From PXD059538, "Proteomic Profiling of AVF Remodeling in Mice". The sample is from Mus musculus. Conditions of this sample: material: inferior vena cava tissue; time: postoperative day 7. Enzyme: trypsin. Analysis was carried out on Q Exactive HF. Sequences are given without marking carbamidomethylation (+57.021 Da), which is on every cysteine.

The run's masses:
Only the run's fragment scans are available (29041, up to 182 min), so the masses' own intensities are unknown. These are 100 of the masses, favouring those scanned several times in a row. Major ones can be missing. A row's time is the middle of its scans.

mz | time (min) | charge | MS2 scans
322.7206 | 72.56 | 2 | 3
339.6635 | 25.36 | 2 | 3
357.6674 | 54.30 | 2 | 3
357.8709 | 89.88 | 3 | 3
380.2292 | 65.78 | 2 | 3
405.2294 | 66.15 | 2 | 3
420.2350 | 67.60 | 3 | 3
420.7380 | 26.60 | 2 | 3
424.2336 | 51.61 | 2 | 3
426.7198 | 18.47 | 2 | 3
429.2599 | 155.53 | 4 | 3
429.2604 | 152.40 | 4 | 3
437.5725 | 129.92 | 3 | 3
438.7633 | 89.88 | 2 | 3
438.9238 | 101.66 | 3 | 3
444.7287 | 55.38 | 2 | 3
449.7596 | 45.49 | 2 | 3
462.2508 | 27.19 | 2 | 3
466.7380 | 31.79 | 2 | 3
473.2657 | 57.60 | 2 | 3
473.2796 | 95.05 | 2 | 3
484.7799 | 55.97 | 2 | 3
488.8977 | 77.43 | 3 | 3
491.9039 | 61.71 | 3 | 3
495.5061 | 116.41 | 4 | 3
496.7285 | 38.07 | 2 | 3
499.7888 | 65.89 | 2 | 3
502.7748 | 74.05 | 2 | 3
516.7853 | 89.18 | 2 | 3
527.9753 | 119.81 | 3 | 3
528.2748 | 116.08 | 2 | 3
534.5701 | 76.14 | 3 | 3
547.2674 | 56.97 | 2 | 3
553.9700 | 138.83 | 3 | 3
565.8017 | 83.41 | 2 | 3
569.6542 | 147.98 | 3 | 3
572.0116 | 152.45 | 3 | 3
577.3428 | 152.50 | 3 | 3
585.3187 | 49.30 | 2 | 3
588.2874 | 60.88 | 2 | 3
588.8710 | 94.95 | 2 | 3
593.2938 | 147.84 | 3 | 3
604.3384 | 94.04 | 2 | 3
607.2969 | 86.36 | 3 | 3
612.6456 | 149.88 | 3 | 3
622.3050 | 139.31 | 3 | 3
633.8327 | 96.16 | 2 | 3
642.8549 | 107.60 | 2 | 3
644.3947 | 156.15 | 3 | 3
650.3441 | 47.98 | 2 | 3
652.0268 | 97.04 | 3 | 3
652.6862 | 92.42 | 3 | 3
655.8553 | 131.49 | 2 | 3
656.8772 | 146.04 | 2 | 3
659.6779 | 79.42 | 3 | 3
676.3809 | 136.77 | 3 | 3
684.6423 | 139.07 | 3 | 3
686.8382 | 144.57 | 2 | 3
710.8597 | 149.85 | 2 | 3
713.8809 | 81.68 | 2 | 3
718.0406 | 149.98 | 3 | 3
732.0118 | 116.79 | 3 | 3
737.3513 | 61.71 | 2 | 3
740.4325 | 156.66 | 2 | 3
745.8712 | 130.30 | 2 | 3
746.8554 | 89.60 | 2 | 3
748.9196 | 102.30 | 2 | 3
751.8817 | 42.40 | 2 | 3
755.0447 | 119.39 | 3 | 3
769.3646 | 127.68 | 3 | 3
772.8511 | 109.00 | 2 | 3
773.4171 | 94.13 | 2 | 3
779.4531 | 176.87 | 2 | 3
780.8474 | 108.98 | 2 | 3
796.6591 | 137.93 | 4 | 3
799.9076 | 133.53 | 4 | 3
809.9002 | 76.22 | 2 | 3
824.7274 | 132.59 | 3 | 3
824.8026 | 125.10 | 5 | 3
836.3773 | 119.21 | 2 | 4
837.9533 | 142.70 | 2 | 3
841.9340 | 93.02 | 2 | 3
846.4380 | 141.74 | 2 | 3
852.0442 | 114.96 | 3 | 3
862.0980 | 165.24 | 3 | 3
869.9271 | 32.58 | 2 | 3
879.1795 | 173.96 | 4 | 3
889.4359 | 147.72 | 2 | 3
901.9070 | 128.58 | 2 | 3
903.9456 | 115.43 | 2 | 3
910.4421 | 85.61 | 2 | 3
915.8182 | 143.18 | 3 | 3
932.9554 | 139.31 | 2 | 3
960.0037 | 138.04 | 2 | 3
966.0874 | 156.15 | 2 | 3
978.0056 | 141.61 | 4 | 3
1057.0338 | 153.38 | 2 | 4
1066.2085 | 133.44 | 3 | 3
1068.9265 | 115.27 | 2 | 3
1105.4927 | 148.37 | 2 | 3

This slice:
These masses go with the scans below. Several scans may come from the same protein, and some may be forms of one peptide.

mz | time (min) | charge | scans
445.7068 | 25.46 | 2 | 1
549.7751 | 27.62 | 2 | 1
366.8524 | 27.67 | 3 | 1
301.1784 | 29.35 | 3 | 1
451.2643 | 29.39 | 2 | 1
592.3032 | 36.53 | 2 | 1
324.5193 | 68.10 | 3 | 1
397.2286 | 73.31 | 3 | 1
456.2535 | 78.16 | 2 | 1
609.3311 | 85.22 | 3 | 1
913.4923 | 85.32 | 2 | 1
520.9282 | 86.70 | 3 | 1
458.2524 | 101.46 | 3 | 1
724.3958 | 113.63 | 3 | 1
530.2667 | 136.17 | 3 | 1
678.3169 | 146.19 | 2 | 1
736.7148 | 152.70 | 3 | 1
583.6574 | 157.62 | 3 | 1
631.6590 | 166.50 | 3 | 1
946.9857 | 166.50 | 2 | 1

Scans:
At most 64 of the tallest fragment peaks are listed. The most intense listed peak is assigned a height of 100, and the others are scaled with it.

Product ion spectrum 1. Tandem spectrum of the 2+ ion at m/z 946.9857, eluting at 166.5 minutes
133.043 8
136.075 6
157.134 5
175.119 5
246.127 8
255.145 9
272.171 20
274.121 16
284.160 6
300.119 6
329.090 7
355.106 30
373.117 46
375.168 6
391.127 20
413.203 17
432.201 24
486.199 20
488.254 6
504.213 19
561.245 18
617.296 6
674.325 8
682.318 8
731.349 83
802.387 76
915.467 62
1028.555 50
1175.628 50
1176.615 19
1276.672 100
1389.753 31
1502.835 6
Interpreted peaks:
175.119: y1
272.171: y2
432.201: y3
561.245: y4
674.325: y5
731.349: y6
802.387: y7
915.467: y8
1028.555: y9
1175.628: y10
1276.672: y11
1389.753: y12
1502.835: y13
391.127: b3
504.213: b4
617.296: b5
255.145: y2-NH3
373.117: b3-H2O
486.199: b4-H2O
246.127: internal CL-CO
274.121: internal CL
375.168: internal TCL
488.254: internal TCLI
133.043: immonium C(cam)
Peptide matches:
  ETCLITFLLAGIECPR | 99%

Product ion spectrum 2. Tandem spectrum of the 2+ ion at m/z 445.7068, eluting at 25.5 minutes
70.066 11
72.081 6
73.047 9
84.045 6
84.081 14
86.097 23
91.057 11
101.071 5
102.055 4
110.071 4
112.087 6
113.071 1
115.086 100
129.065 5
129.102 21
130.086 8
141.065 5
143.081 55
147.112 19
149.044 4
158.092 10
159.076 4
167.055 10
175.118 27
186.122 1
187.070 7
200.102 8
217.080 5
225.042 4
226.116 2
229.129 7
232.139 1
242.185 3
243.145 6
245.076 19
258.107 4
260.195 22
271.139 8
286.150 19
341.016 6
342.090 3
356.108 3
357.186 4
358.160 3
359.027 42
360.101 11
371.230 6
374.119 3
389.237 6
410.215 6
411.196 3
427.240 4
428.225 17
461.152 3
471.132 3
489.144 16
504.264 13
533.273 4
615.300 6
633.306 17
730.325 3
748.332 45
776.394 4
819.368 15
Interpreted peaks:
147.112: y1
260.195: y2
389.237: y3
504.264: y4
633.306: y5
748.332: y6
819.368: y7
143.081: b2
258.107: b3
129.102: y1-H2O
130.086: y1-NH3
242.185: y2-H2O
371.230: y3-H2O
615.300: y5-H2O
730.325: y6-H2O
115.086: a2
159.076: internal AD-CO
187.070: internal AD
217.080: internal DE-CO
245.076: internal DE
342.090: internal DED-H2O
356.108: internal EDE-H2O
358.160: internal DEL
360.101: internal DED
374.119: internal EDE
489.144: internal DEDE
84.045: immonium E-H2O
84.081: immonium K-NH3
86.097: immonium L/I
102.055: immonium E
Peptide matches:
  AADEDELK | 99%

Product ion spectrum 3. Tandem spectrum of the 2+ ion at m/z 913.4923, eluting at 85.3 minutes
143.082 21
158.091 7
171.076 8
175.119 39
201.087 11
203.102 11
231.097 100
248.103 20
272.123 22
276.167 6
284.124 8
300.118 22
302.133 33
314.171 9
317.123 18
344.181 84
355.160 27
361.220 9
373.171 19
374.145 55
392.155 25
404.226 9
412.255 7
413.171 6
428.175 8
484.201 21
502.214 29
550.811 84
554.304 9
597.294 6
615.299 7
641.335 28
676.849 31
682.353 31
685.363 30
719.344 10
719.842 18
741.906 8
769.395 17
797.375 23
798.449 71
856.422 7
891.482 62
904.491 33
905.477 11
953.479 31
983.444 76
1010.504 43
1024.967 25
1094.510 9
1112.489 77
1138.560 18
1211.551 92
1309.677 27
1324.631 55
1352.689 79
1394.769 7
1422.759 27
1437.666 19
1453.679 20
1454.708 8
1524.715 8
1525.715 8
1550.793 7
Interpreted peaks:
175.119: y1
276.167: y2
404.226: y3
550.811: y9++
685.363: y12++
741.906: y13++
798.449: y14++
231.097: b2
344.181: b3
1309.677: b12
1422.759: b13
158.091: y1-NH3
1352.689: y12-NH3
676.849: y12-NH3++
203.102: a2
1394.769: a13
904.491: p-H2O++
412.255: internal NLAI
Peptide matches:
  TELLPGDRENLAIQTR | 99%

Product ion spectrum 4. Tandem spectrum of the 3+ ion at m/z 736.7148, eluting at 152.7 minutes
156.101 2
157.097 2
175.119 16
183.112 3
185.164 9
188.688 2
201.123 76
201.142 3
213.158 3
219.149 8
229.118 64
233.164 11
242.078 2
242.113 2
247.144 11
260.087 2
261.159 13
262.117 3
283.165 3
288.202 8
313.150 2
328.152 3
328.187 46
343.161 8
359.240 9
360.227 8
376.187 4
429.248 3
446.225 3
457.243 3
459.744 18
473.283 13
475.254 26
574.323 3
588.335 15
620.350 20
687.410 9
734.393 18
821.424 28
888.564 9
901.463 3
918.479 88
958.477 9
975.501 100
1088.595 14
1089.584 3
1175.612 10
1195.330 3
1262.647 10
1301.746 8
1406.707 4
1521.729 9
Interpreted peaks:
175.119: y1
288.202: y2
359.240: y3
473.283: y4
620.350: y5
734.393: y6
821.424: y7
918.479: y8
459.744: y8++
975.501: y9
1175.612: y11
1262.647: y12
1406.707: y14
1521.729: y15
229.118: b2
328.187: b3
475.254: b4
588.335: b5
687.410: b6
958.477: y9-NH3
457.243: b4-H2O
201.123: a2
185.164: internal IV-CO
213.158: internal IV
219.149: internal VF-CO
233.164: internal FL-CO
242.078: internal DGS-H2O
242.113: internal GPS
247.144: internal VF
260.087: internal DGS
261.159: internal FL
262.117: internal NF
360.227: internal IVF
Peptide matches:
  DIVFLVDGSSSLGPSNFNAIR | 99%

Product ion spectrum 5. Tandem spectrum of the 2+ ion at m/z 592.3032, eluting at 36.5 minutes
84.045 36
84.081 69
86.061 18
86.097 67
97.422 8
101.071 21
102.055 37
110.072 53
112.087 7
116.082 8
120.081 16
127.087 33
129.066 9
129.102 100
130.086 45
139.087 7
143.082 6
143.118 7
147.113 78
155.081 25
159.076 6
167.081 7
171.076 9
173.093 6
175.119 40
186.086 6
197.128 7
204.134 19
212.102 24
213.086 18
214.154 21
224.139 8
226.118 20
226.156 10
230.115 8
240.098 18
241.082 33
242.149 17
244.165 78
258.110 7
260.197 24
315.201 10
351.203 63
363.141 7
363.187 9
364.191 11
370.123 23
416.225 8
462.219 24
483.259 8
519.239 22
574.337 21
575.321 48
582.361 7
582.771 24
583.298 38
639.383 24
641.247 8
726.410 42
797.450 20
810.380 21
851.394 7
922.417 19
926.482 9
Interpreted peaks:
147.113: y1
244.165: y2
315.201: y3
582.361: y6
639.383: y7
726.410: y8
797.450: y9
926.482: y10
258.110: b2
129.102: y1-H2O
130.086: y1-NH3
226.156: y2-H2O
240.098: b2-H2O
241.082: b2-NH3
370.123: b3-NH3
641.247: b7-H2O
851.394: b9-H2O
922.417: b10-H2O
101.071: a1
230.115: a2
583.298: p-H2O++
212.102: internal GGP
84.045: immonium E-H2O
84.081: immonium K-NH3
86.097: immonium L/I
102.055: immonium E
Peptide matches:
  QEEASGGPLAPK | 99%

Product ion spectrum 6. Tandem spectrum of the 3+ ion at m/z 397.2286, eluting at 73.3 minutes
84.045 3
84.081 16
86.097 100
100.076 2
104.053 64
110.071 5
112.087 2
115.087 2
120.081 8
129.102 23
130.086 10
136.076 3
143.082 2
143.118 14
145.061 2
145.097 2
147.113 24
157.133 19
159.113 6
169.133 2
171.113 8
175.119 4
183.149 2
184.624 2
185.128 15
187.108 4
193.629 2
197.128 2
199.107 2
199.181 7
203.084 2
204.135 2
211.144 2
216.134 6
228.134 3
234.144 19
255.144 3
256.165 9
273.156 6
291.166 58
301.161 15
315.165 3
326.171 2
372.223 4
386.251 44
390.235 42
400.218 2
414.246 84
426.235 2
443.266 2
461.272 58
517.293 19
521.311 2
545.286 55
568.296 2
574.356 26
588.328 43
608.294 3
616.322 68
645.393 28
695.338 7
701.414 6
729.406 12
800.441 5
Interpreted peaks:
147.113: y1
234.144: y2
291.166: y3
390.235: y4
461.272: y5
574.356: y6
645.393: y7
517.293: y11++
301.161: b3
414.246: b4
545.286: b5
616.322: b6
729.406: b7
800.441: b8
129.102: y1-H2O
130.086: y1-NH3
216.134: y2-H2O
273.156: y3-H2O
372.223: y4-H2O
187.108: y4-NH3++
443.266: y5-H2O
386.251: a4
588.328: a6
701.414: a7
143.118: internal AV-CO
145.061: internal GS
157.133: internal AL-CO
171.113: internal AV
185.128: internal AL
203.084: internal MA
228.134: internal AVG
256.165: internal ALA
315.165: internal AVGS
84.081: immonium K-NH3
86.097: immonium L/I
104.053: immonium M
112.087: immonium R-NH3
Peptide matches:
  RGSIMALAVGSK | 99%

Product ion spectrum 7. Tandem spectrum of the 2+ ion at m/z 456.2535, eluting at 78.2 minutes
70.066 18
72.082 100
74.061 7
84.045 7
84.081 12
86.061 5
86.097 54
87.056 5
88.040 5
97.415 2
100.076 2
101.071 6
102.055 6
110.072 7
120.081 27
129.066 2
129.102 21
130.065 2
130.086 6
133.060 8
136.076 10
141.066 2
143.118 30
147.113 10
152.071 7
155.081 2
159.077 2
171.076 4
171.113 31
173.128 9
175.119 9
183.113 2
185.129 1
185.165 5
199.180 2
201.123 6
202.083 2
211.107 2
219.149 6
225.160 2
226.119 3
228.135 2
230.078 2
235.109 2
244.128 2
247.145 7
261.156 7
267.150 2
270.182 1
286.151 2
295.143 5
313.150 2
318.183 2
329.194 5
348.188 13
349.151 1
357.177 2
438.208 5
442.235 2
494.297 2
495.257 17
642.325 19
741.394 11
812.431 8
Interpreted peaks:
147.113: y1
261.156: y2
348.188: y3
495.257: y4
642.325: y5
741.394: y6
812.431: y7
171.113: b2
270.182: b3
129.102: y1-H2O
130.086: y1-NH3
244.128: y2-NH3
313.150: y5-NH3++
143.118: a2
202.083: internal SN
219.149: internal VF-CO
235.109: internal FS
247.145: internal VF
267.150: internal FF-CO
295.143: internal FF
318.183: internal AVF
349.151: internal FSN
72.082: immonium V
84.081: immonium K-NH3
87.056: immonium N
120.081: immonium F
Peptide matches:
  VAVFFSNK | 99%

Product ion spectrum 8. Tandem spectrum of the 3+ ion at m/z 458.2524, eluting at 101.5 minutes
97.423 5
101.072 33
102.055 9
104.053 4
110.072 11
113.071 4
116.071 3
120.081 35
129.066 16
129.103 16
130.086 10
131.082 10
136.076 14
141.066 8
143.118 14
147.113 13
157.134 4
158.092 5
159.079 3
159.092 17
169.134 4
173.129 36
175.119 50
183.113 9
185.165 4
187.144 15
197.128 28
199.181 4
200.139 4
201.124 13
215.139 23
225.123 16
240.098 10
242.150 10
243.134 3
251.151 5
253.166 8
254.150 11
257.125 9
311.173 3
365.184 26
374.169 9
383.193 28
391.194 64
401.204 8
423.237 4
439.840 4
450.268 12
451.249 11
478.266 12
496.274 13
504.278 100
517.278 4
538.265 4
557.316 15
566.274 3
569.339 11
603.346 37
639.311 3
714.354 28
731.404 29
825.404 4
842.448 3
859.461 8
Interpreted peaks:
175.119: y1
391.194: y3
504.278: y4
603.346: y5
731.404: y6
859.461: y7
243.134: b2
401.204: b4
158.092: y1-NH3
374.169: y3-NH3
478.266: y8-NH3++
225.123: b2-H2O
383.193: b4-H2O
496.274: b5-H2O
102.055: a1
215.139: a2
173.129: internal IS-CO
183.113: internal IS-H2O
201.124: internal IS
242.150: internal IQ
257.125: internal QQ
101.072: immonium Q
Peptide matches:
  ELGTIQQVISER | 99%

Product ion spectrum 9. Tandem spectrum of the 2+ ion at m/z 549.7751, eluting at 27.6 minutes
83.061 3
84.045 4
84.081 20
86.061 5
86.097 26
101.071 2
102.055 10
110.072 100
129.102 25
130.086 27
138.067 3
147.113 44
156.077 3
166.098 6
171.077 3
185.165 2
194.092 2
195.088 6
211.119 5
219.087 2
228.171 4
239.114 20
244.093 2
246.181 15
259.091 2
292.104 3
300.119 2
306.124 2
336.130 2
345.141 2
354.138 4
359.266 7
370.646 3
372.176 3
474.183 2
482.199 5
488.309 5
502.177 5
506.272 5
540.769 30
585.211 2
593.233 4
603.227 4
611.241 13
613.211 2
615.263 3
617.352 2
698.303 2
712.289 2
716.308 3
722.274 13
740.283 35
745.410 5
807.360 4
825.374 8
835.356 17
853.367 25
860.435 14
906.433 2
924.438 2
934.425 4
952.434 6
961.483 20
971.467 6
Interpreted peaks:
147.113: y1
246.181: y2
359.266: y3
488.309: y4
617.352: y5
745.410: y6
860.435: y7
961.483: y8
239.114: b2
354.138: b3
482.199: b4
611.241: b5
306.124: b5++
740.283: b6
370.646: b6++
853.367: b7
952.434: b8
129.102: y1-H2O
130.086: y1-NH3
228.171: y2-H2O
336.130: b3-H2O
593.233: b5-H2O
722.274: b6-H2O
835.356: b7-H2O
934.425: b8-H2O
211.119: a2
712.289: a6
825.374: a7
924.438: a8
540.769: p-H2O++
244.093: internal DQ
259.091: internal EE
345.141: internal TDQ
372.176: internal EEL
474.183: internal TDQE
502.177: internal DQEE
84.045: immonium E-H2O
84.081: immonium K-NH3
86.097: immonium L/I
101.071: immonium Q
102.055: immonium E
110.072: immonium H
Peptide matches:
  HTDQEELVK | 99%

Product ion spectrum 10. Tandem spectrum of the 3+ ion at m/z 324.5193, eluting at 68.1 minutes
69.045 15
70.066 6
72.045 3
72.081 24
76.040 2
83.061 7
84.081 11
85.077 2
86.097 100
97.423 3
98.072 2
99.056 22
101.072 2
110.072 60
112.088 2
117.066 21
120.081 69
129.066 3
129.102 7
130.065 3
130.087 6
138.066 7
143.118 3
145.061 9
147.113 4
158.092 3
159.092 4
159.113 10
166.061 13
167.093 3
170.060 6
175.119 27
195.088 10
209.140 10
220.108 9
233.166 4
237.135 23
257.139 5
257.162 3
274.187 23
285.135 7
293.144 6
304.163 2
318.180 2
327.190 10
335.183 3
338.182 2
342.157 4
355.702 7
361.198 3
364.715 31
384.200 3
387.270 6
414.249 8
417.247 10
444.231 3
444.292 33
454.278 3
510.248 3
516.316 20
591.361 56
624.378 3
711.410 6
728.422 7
Interpreted peaks:
175.119: y1
274.187: y2
387.270: y3
444.292: y4
591.361: y5
728.422: y6
364.715: y6++
414.249: y7++
145.061: b2
293.144: b6++
158.092: y1-NH3
257.162: y2-NH3
510.248: b5-H2O
117.066: a2
209.140: internal VH-CO
237.135: internal VH
257.139: internal HF-CO
285.135: internal HF
318.180: internal FGL
342.157: internal HFG
384.200: internal VHF
417.247: internal FGLV
72.081: immonium V
86.097: immonium L/I
110.072: immonium H
112.088: immonium R-NH3
120.081: immonium F
Peptide matches:
  GSVHFGLVR | 99%

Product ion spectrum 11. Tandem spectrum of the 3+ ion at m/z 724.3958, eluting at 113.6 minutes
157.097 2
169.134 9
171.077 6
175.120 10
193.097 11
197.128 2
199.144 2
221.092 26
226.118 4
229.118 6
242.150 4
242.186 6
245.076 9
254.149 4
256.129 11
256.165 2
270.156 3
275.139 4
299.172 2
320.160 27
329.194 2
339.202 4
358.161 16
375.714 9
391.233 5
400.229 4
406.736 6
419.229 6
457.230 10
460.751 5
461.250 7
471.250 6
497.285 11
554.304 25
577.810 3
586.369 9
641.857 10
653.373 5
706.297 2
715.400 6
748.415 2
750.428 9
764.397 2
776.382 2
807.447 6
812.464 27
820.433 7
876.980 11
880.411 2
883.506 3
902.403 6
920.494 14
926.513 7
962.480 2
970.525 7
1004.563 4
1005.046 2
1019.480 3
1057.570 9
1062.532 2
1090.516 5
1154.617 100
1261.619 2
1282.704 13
Interpreted peaks:
175.120: y1
586.369: y5
715.400: y6
812.464: y7
406.736: y7++
883.506: y8
970.525: y9
1057.570: y10
1154.617: y11
577.810: y11++
1282.704: y12
641.857: y12++
820.433: y15++
876.980: y16++
926.513: y17++
1004.563: y19++
221.092: b2
320.160: b3
419.229: b4
776.382: b7
193.097: a2
391.233: a4
157.097: internal GV
199.144: internal VV
229.118: internal LD
242.150: internal LQ
242.186: internal IK
245.076: internal DE
256.129: internal SAP
256.165: internal GVV
299.172: internal QAV
358.161: internal LDE
457.230: internal VLDE
Peptide matches:
  YGVVLDEIKPSSAPELQAVR | 99%

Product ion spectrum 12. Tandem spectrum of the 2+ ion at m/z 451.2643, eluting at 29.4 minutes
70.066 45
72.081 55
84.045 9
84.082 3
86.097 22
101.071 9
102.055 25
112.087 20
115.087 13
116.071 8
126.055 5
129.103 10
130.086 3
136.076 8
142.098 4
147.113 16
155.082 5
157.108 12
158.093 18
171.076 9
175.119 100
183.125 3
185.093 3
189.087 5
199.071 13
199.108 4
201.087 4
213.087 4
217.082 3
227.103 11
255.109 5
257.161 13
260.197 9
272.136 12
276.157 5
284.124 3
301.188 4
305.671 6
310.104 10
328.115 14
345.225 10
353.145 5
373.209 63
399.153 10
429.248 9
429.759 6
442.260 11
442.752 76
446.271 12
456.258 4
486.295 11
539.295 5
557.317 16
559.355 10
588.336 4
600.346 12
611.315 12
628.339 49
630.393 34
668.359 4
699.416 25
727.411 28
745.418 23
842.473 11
Interpreted peaks:
175.119: y1
345.225: y3
446.271: y4
559.355: y5
630.393: y6
745.418: y7
373.209: y7++
272.136: b2
456.258: b4
628.339: b6
727.411: b7
157.108: y1-H2O
158.093: y1-NH3
257.161: y2-NH3
429.248: y4-NH3
255.109: b2-NH3
539.295: b5-H2O
611.315: b6-NH3
305.671: b6-H2O++
600.346: a6
699.416: a7
442.260: p-H2O++
442.752: p-NH3++
72.081: immonium V
86.097: immonium L/I
112.087: immonium R-NH3
Peptide matches:
  RDAITAVR | 99%

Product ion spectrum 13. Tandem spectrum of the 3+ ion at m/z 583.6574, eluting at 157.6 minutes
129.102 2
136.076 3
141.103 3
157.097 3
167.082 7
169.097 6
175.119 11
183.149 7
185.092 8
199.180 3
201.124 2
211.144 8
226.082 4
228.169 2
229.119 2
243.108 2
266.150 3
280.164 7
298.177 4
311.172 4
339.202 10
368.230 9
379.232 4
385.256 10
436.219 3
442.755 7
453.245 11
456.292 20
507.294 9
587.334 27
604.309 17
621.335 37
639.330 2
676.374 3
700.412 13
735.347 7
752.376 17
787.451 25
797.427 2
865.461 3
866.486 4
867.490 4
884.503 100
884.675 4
Interpreted peaks:
175.119: y1
385.256: y3
456.292: y4
587.334: y5
700.412: y6
787.451: y7
884.503: y8
442.755: y8++
169.097: b2
266.150: b3
379.232: b4
507.294: b5
621.335: b6
752.376: b7
865.461: b8
368.230: y3-NH3
866.486: y8-H2O
604.309: b6-NH3
735.347: b7-NH3
141.103: a2
157.097: internal PS-CO
167.082: internal PS-H2O
183.149: internal PL-CO
185.092: internal PS
201.124: internal SL
211.144: internal PL
243.108: internal QN
280.164: internal LPS-H2O
298.177: internal LPS
339.202: internal PLQ
453.245: internal PLQN
867.490: y8-H2O iso1
Peptide matches:
  PAPLQNMLPSLMAPLR | 99%

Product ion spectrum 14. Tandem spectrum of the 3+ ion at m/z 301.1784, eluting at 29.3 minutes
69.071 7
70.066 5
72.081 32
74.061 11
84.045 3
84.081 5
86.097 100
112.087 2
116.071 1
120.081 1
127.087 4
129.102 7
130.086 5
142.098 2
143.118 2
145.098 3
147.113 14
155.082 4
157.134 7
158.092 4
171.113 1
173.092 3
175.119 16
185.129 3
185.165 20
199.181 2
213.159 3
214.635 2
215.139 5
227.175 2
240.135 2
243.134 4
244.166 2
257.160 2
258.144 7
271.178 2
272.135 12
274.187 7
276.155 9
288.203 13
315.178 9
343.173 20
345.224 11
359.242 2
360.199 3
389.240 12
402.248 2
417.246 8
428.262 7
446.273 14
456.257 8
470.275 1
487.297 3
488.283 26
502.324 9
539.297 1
The same neutral mass as scan 12, in a different charge state and at about the same time. Shared peaks include that scan's b2, b4, y1, y3 and y4.
Interpreted peaks:
175.119: y1
274.187: y2
345.224: y3
446.273: y4
272.135: b2
343.173: b3
456.257: b4
158.092: y1-NH3
257.160: y2-NH3
428.262: y4-H2O
214.635: y4-H2O++
271.178: y5-H2O++
539.297: b5-H2O
315.178: a3
143.118: internal AV-CO
145.098: internal TA-CO
155.082: internal TA-H2O
157.134: internal AI-CO
171.113: internal AV
173.092: internal TA
185.129: internal AI
215.139: internal IT
72.081: immonium V
74.061: immonium T
86.097: immonium L/I
112.087: immonium R-NH3
Peptide matches:
  RDAITAVR | 99%

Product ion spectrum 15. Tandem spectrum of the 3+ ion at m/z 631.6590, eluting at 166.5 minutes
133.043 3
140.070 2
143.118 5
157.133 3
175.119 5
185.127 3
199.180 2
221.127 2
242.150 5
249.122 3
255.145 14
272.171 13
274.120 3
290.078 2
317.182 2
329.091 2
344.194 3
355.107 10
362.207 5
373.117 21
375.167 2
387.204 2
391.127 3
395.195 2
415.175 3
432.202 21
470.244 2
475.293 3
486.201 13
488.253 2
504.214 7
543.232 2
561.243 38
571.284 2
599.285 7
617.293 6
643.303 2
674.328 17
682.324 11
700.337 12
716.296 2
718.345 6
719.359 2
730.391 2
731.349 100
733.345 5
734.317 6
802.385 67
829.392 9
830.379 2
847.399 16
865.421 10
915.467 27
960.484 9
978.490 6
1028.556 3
The same neutral mass as scan 1, at another charge and at about the same time. The peaks in common include scan 1's y2, y3, y4, y5, y6, y7, y8 and y9.
Interpreted peaks:
175.119: y1
272.171: y2
432.202: y3
561.243: y4
674.328: y5
731.349: y6
802.385: y7
915.467: y8
1028.556: y9
391.127: b3
504.214: b4
617.293: b5
718.345: b6
978.490: b8
255.145: y2-NH3
415.175: y3-NH3
543.232: y4-H2O
373.117: b3-H2O
486.201: b4-H2O
599.285: b5-H2O
700.337: b6-H2O
847.399: b7-H2O
960.484: b8-H2O
157.133: internal LA-CO
185.127: internal LA
221.127: internal TF-CO
242.150: internal LAG
249.122: internal TF
274.120: internal CL
290.078: internal EC
344.194: internal ITF-H2O
362.207: internal ITF
375.167: internal TCL
387.204: internal CLI
475.293: internal LITF
488.253: internal TCLI
133.043: immonium C(cam)
Peptide matches:
  ETCLITFLLAGIECPR | 99%

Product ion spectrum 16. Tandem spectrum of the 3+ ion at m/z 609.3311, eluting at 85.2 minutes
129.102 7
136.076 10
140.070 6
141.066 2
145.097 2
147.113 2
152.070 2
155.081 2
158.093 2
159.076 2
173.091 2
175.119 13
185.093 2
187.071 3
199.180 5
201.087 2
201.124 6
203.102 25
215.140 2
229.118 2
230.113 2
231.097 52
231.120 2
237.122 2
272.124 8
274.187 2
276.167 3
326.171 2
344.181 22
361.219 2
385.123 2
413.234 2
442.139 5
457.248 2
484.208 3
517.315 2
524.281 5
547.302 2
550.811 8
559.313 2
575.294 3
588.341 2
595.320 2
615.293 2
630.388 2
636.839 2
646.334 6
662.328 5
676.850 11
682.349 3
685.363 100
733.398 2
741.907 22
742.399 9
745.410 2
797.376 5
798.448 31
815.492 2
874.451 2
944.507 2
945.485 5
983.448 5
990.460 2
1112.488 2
Same neutral mass as scan 3, in a different charge state and at about the same time. Recurring here: that scan's b2, b3, y1, y2, y9++, y12++, y13++ and y14++.
Interpreted peaks:
175.119: y1
276.167: y2
517.315: y4
588.341: y5
944.507: y8
550.811: y9++
636.839: y11++
685.363: y12++
741.907: y13++
798.448: y14++
231.097: b2
344.181: b3
158.093: y1-NH3
676.850: y12-NH3++
733.398: y13-NH3++
326.171: b3-H2O
646.334: b12-H2O++
203.102: a2
155.081: internal PG
230.113: internal QT
Peptide matches:
  TELLPGDRENLAIQTR | 99%

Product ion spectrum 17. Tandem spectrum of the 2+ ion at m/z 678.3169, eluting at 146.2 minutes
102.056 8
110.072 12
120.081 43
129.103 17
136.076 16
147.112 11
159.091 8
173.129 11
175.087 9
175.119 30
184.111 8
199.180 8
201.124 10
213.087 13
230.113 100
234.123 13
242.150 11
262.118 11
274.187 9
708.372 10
Interpreted peaks: nothing assigned
Peptide matches: no peptide assigned

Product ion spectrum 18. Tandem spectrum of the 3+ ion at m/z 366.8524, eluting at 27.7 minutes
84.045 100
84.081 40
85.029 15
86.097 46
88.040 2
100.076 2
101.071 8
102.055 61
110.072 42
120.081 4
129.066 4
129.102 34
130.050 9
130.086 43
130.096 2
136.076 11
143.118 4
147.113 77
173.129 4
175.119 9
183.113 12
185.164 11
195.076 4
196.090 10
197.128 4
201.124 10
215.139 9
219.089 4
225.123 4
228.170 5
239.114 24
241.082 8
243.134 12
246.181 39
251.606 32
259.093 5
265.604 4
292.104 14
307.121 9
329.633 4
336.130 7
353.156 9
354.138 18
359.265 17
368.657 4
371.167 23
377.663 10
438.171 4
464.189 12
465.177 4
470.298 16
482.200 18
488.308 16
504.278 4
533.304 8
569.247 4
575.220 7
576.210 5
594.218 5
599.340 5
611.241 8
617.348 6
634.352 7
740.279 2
The same neutral mass as scan 9, at another charge and at about the same time. Recurring here: scan 9's b4, b5, b6, y1, y2, y3, y4 and y5.
Interpreted peaks:
147.113: y1
246.181: y2
359.265: y3
488.308: y4
617.348: y5
239.114: b2
354.138: b3
482.200: b4
611.241: b5
740.279: b6
129.102: y1-H2O
130.086: y1-NH3
228.170: y2-H2O
470.298: y4-H2O
599.340: y5-H2O
336.130: b3-H2O
464.189: b4-H2O
465.177: b4-NH3
594.218: b5-NH3
215.139: internal EL-CO
225.123: internal EL-H2O
241.082: internal EE-H2O
243.134: internal EL
259.093: internal EE
84.045: immonium E-H2O
84.081: immonium K-NH3
86.097: immonium L/I
88.040: immonium D
101.071: immonium Q
102.055: immonium E
110.072: immonium H
Peptide matches:
  HTDQEELVK | 99%

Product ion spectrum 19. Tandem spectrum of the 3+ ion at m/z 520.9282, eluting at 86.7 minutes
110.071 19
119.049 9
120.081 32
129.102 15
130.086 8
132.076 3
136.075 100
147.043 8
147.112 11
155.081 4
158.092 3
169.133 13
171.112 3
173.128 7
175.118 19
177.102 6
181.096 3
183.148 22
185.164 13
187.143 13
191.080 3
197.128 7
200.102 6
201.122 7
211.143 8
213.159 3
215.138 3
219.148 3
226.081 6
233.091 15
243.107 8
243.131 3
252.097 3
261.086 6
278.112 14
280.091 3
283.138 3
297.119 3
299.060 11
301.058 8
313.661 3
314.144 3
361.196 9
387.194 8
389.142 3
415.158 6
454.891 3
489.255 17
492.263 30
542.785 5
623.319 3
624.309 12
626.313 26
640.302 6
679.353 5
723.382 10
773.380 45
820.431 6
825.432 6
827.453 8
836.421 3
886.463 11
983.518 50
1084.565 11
Interpreted peaks:
175.118: y1
361.196: y2
489.255: y3
626.313: y4
313.661: y4++
773.380: y5
387.194: y5++
886.463: y6
983.518: y7
492.263: y7++
1084.565: y8
542.785: y8++
278.112: b2
158.092: y1-NH3
261.086: b2-NH3
389.142: b3-NH3
183.148: internal PI-CO
200.102: internal QA
211.143: internal PI
243.107: internal NQ
314.144: internal NQA
110.071: immonium H
120.081: immonium F
136.075: immonium Y
Peptide matches:
  YNQATPIFHQWR | 99%

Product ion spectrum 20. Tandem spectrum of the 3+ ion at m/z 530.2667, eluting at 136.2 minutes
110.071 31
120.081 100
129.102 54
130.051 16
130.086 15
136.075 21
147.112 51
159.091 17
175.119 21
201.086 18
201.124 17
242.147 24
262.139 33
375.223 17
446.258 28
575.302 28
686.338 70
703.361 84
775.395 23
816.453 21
Interpreted peaks:
147.112: y1
262.139: y2
375.223: y3
446.258: y4
575.302: y5
703.361: y6
129.102: y1-H2O
130.086: y1-NH3
686.338: y6-NH3
201.086: internal AE
242.147: internal LQ
159.091: immonium W
Peptide matches:
  WETAEGVLQEALDK | 99%

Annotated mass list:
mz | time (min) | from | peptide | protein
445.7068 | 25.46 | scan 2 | AADEDELK | Col6a3
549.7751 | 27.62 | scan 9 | HTDQEELVK | Col6a3
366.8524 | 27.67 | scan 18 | HTDQEELVK | Col6a3
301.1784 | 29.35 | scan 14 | RDAITAVR | Col6a3
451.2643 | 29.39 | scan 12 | RDAITAVR | Col6a3
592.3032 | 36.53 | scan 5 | QEEASGGPLAPK | Vasp
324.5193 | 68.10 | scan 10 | GSVHFGLVR | Ube2o
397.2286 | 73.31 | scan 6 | RGSIMALAVGSK | Col6a3
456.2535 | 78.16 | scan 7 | VAVFFSNK | Col6a3
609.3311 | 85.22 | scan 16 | TELLPGDRENLAIQTR | Igfbp7
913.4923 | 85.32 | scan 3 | TELLPGDRENLAIQTR | Igfbp7
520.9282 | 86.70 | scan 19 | YNQATPIFHQWR | Vasp
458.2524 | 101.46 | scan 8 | ELGTIQQVISER | Col6a3
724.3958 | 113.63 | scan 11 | YGVVLDEIKPSSAPELQAVR | Cope
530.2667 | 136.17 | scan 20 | WETAEGVLQEALDK | Cope
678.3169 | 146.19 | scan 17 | unknown | -
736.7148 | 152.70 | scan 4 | DIVFLVDGSSSLGPSNFNAIR | Col6a3
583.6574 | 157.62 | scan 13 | PAPLQNMLPSLMAPLR | Col6a3
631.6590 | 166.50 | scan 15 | ETCLITFLLAGIECPR | Snd1
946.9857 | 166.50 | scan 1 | ETCLITFLLAGIECPR | Snd1

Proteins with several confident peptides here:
- Scans 2, 4, 6, 7, 8, 9, 12, 13, 14 and 18: 8 peptides of Collagen alpha-3(VI) chain (Col6a3, E9PWQ3). These scans cover residues 444-464, 505-512, 573-592, 609-624, 1190-1201, 1369-1377 and 2508-2515 of its 3284 residues.
- Scans 5 and 19: 2 peptides of Vasodilator-stimulated phosphoprotein (Vasp, P70460). These scans cover residues 72-83 and 237-248 of its 375 residues.
- Scans 11 and 20: 2 peptides of Coatomer subunit epsilon (Cope, O89079). These scans cover residues 66-85 and 232-245 of its 308 residues.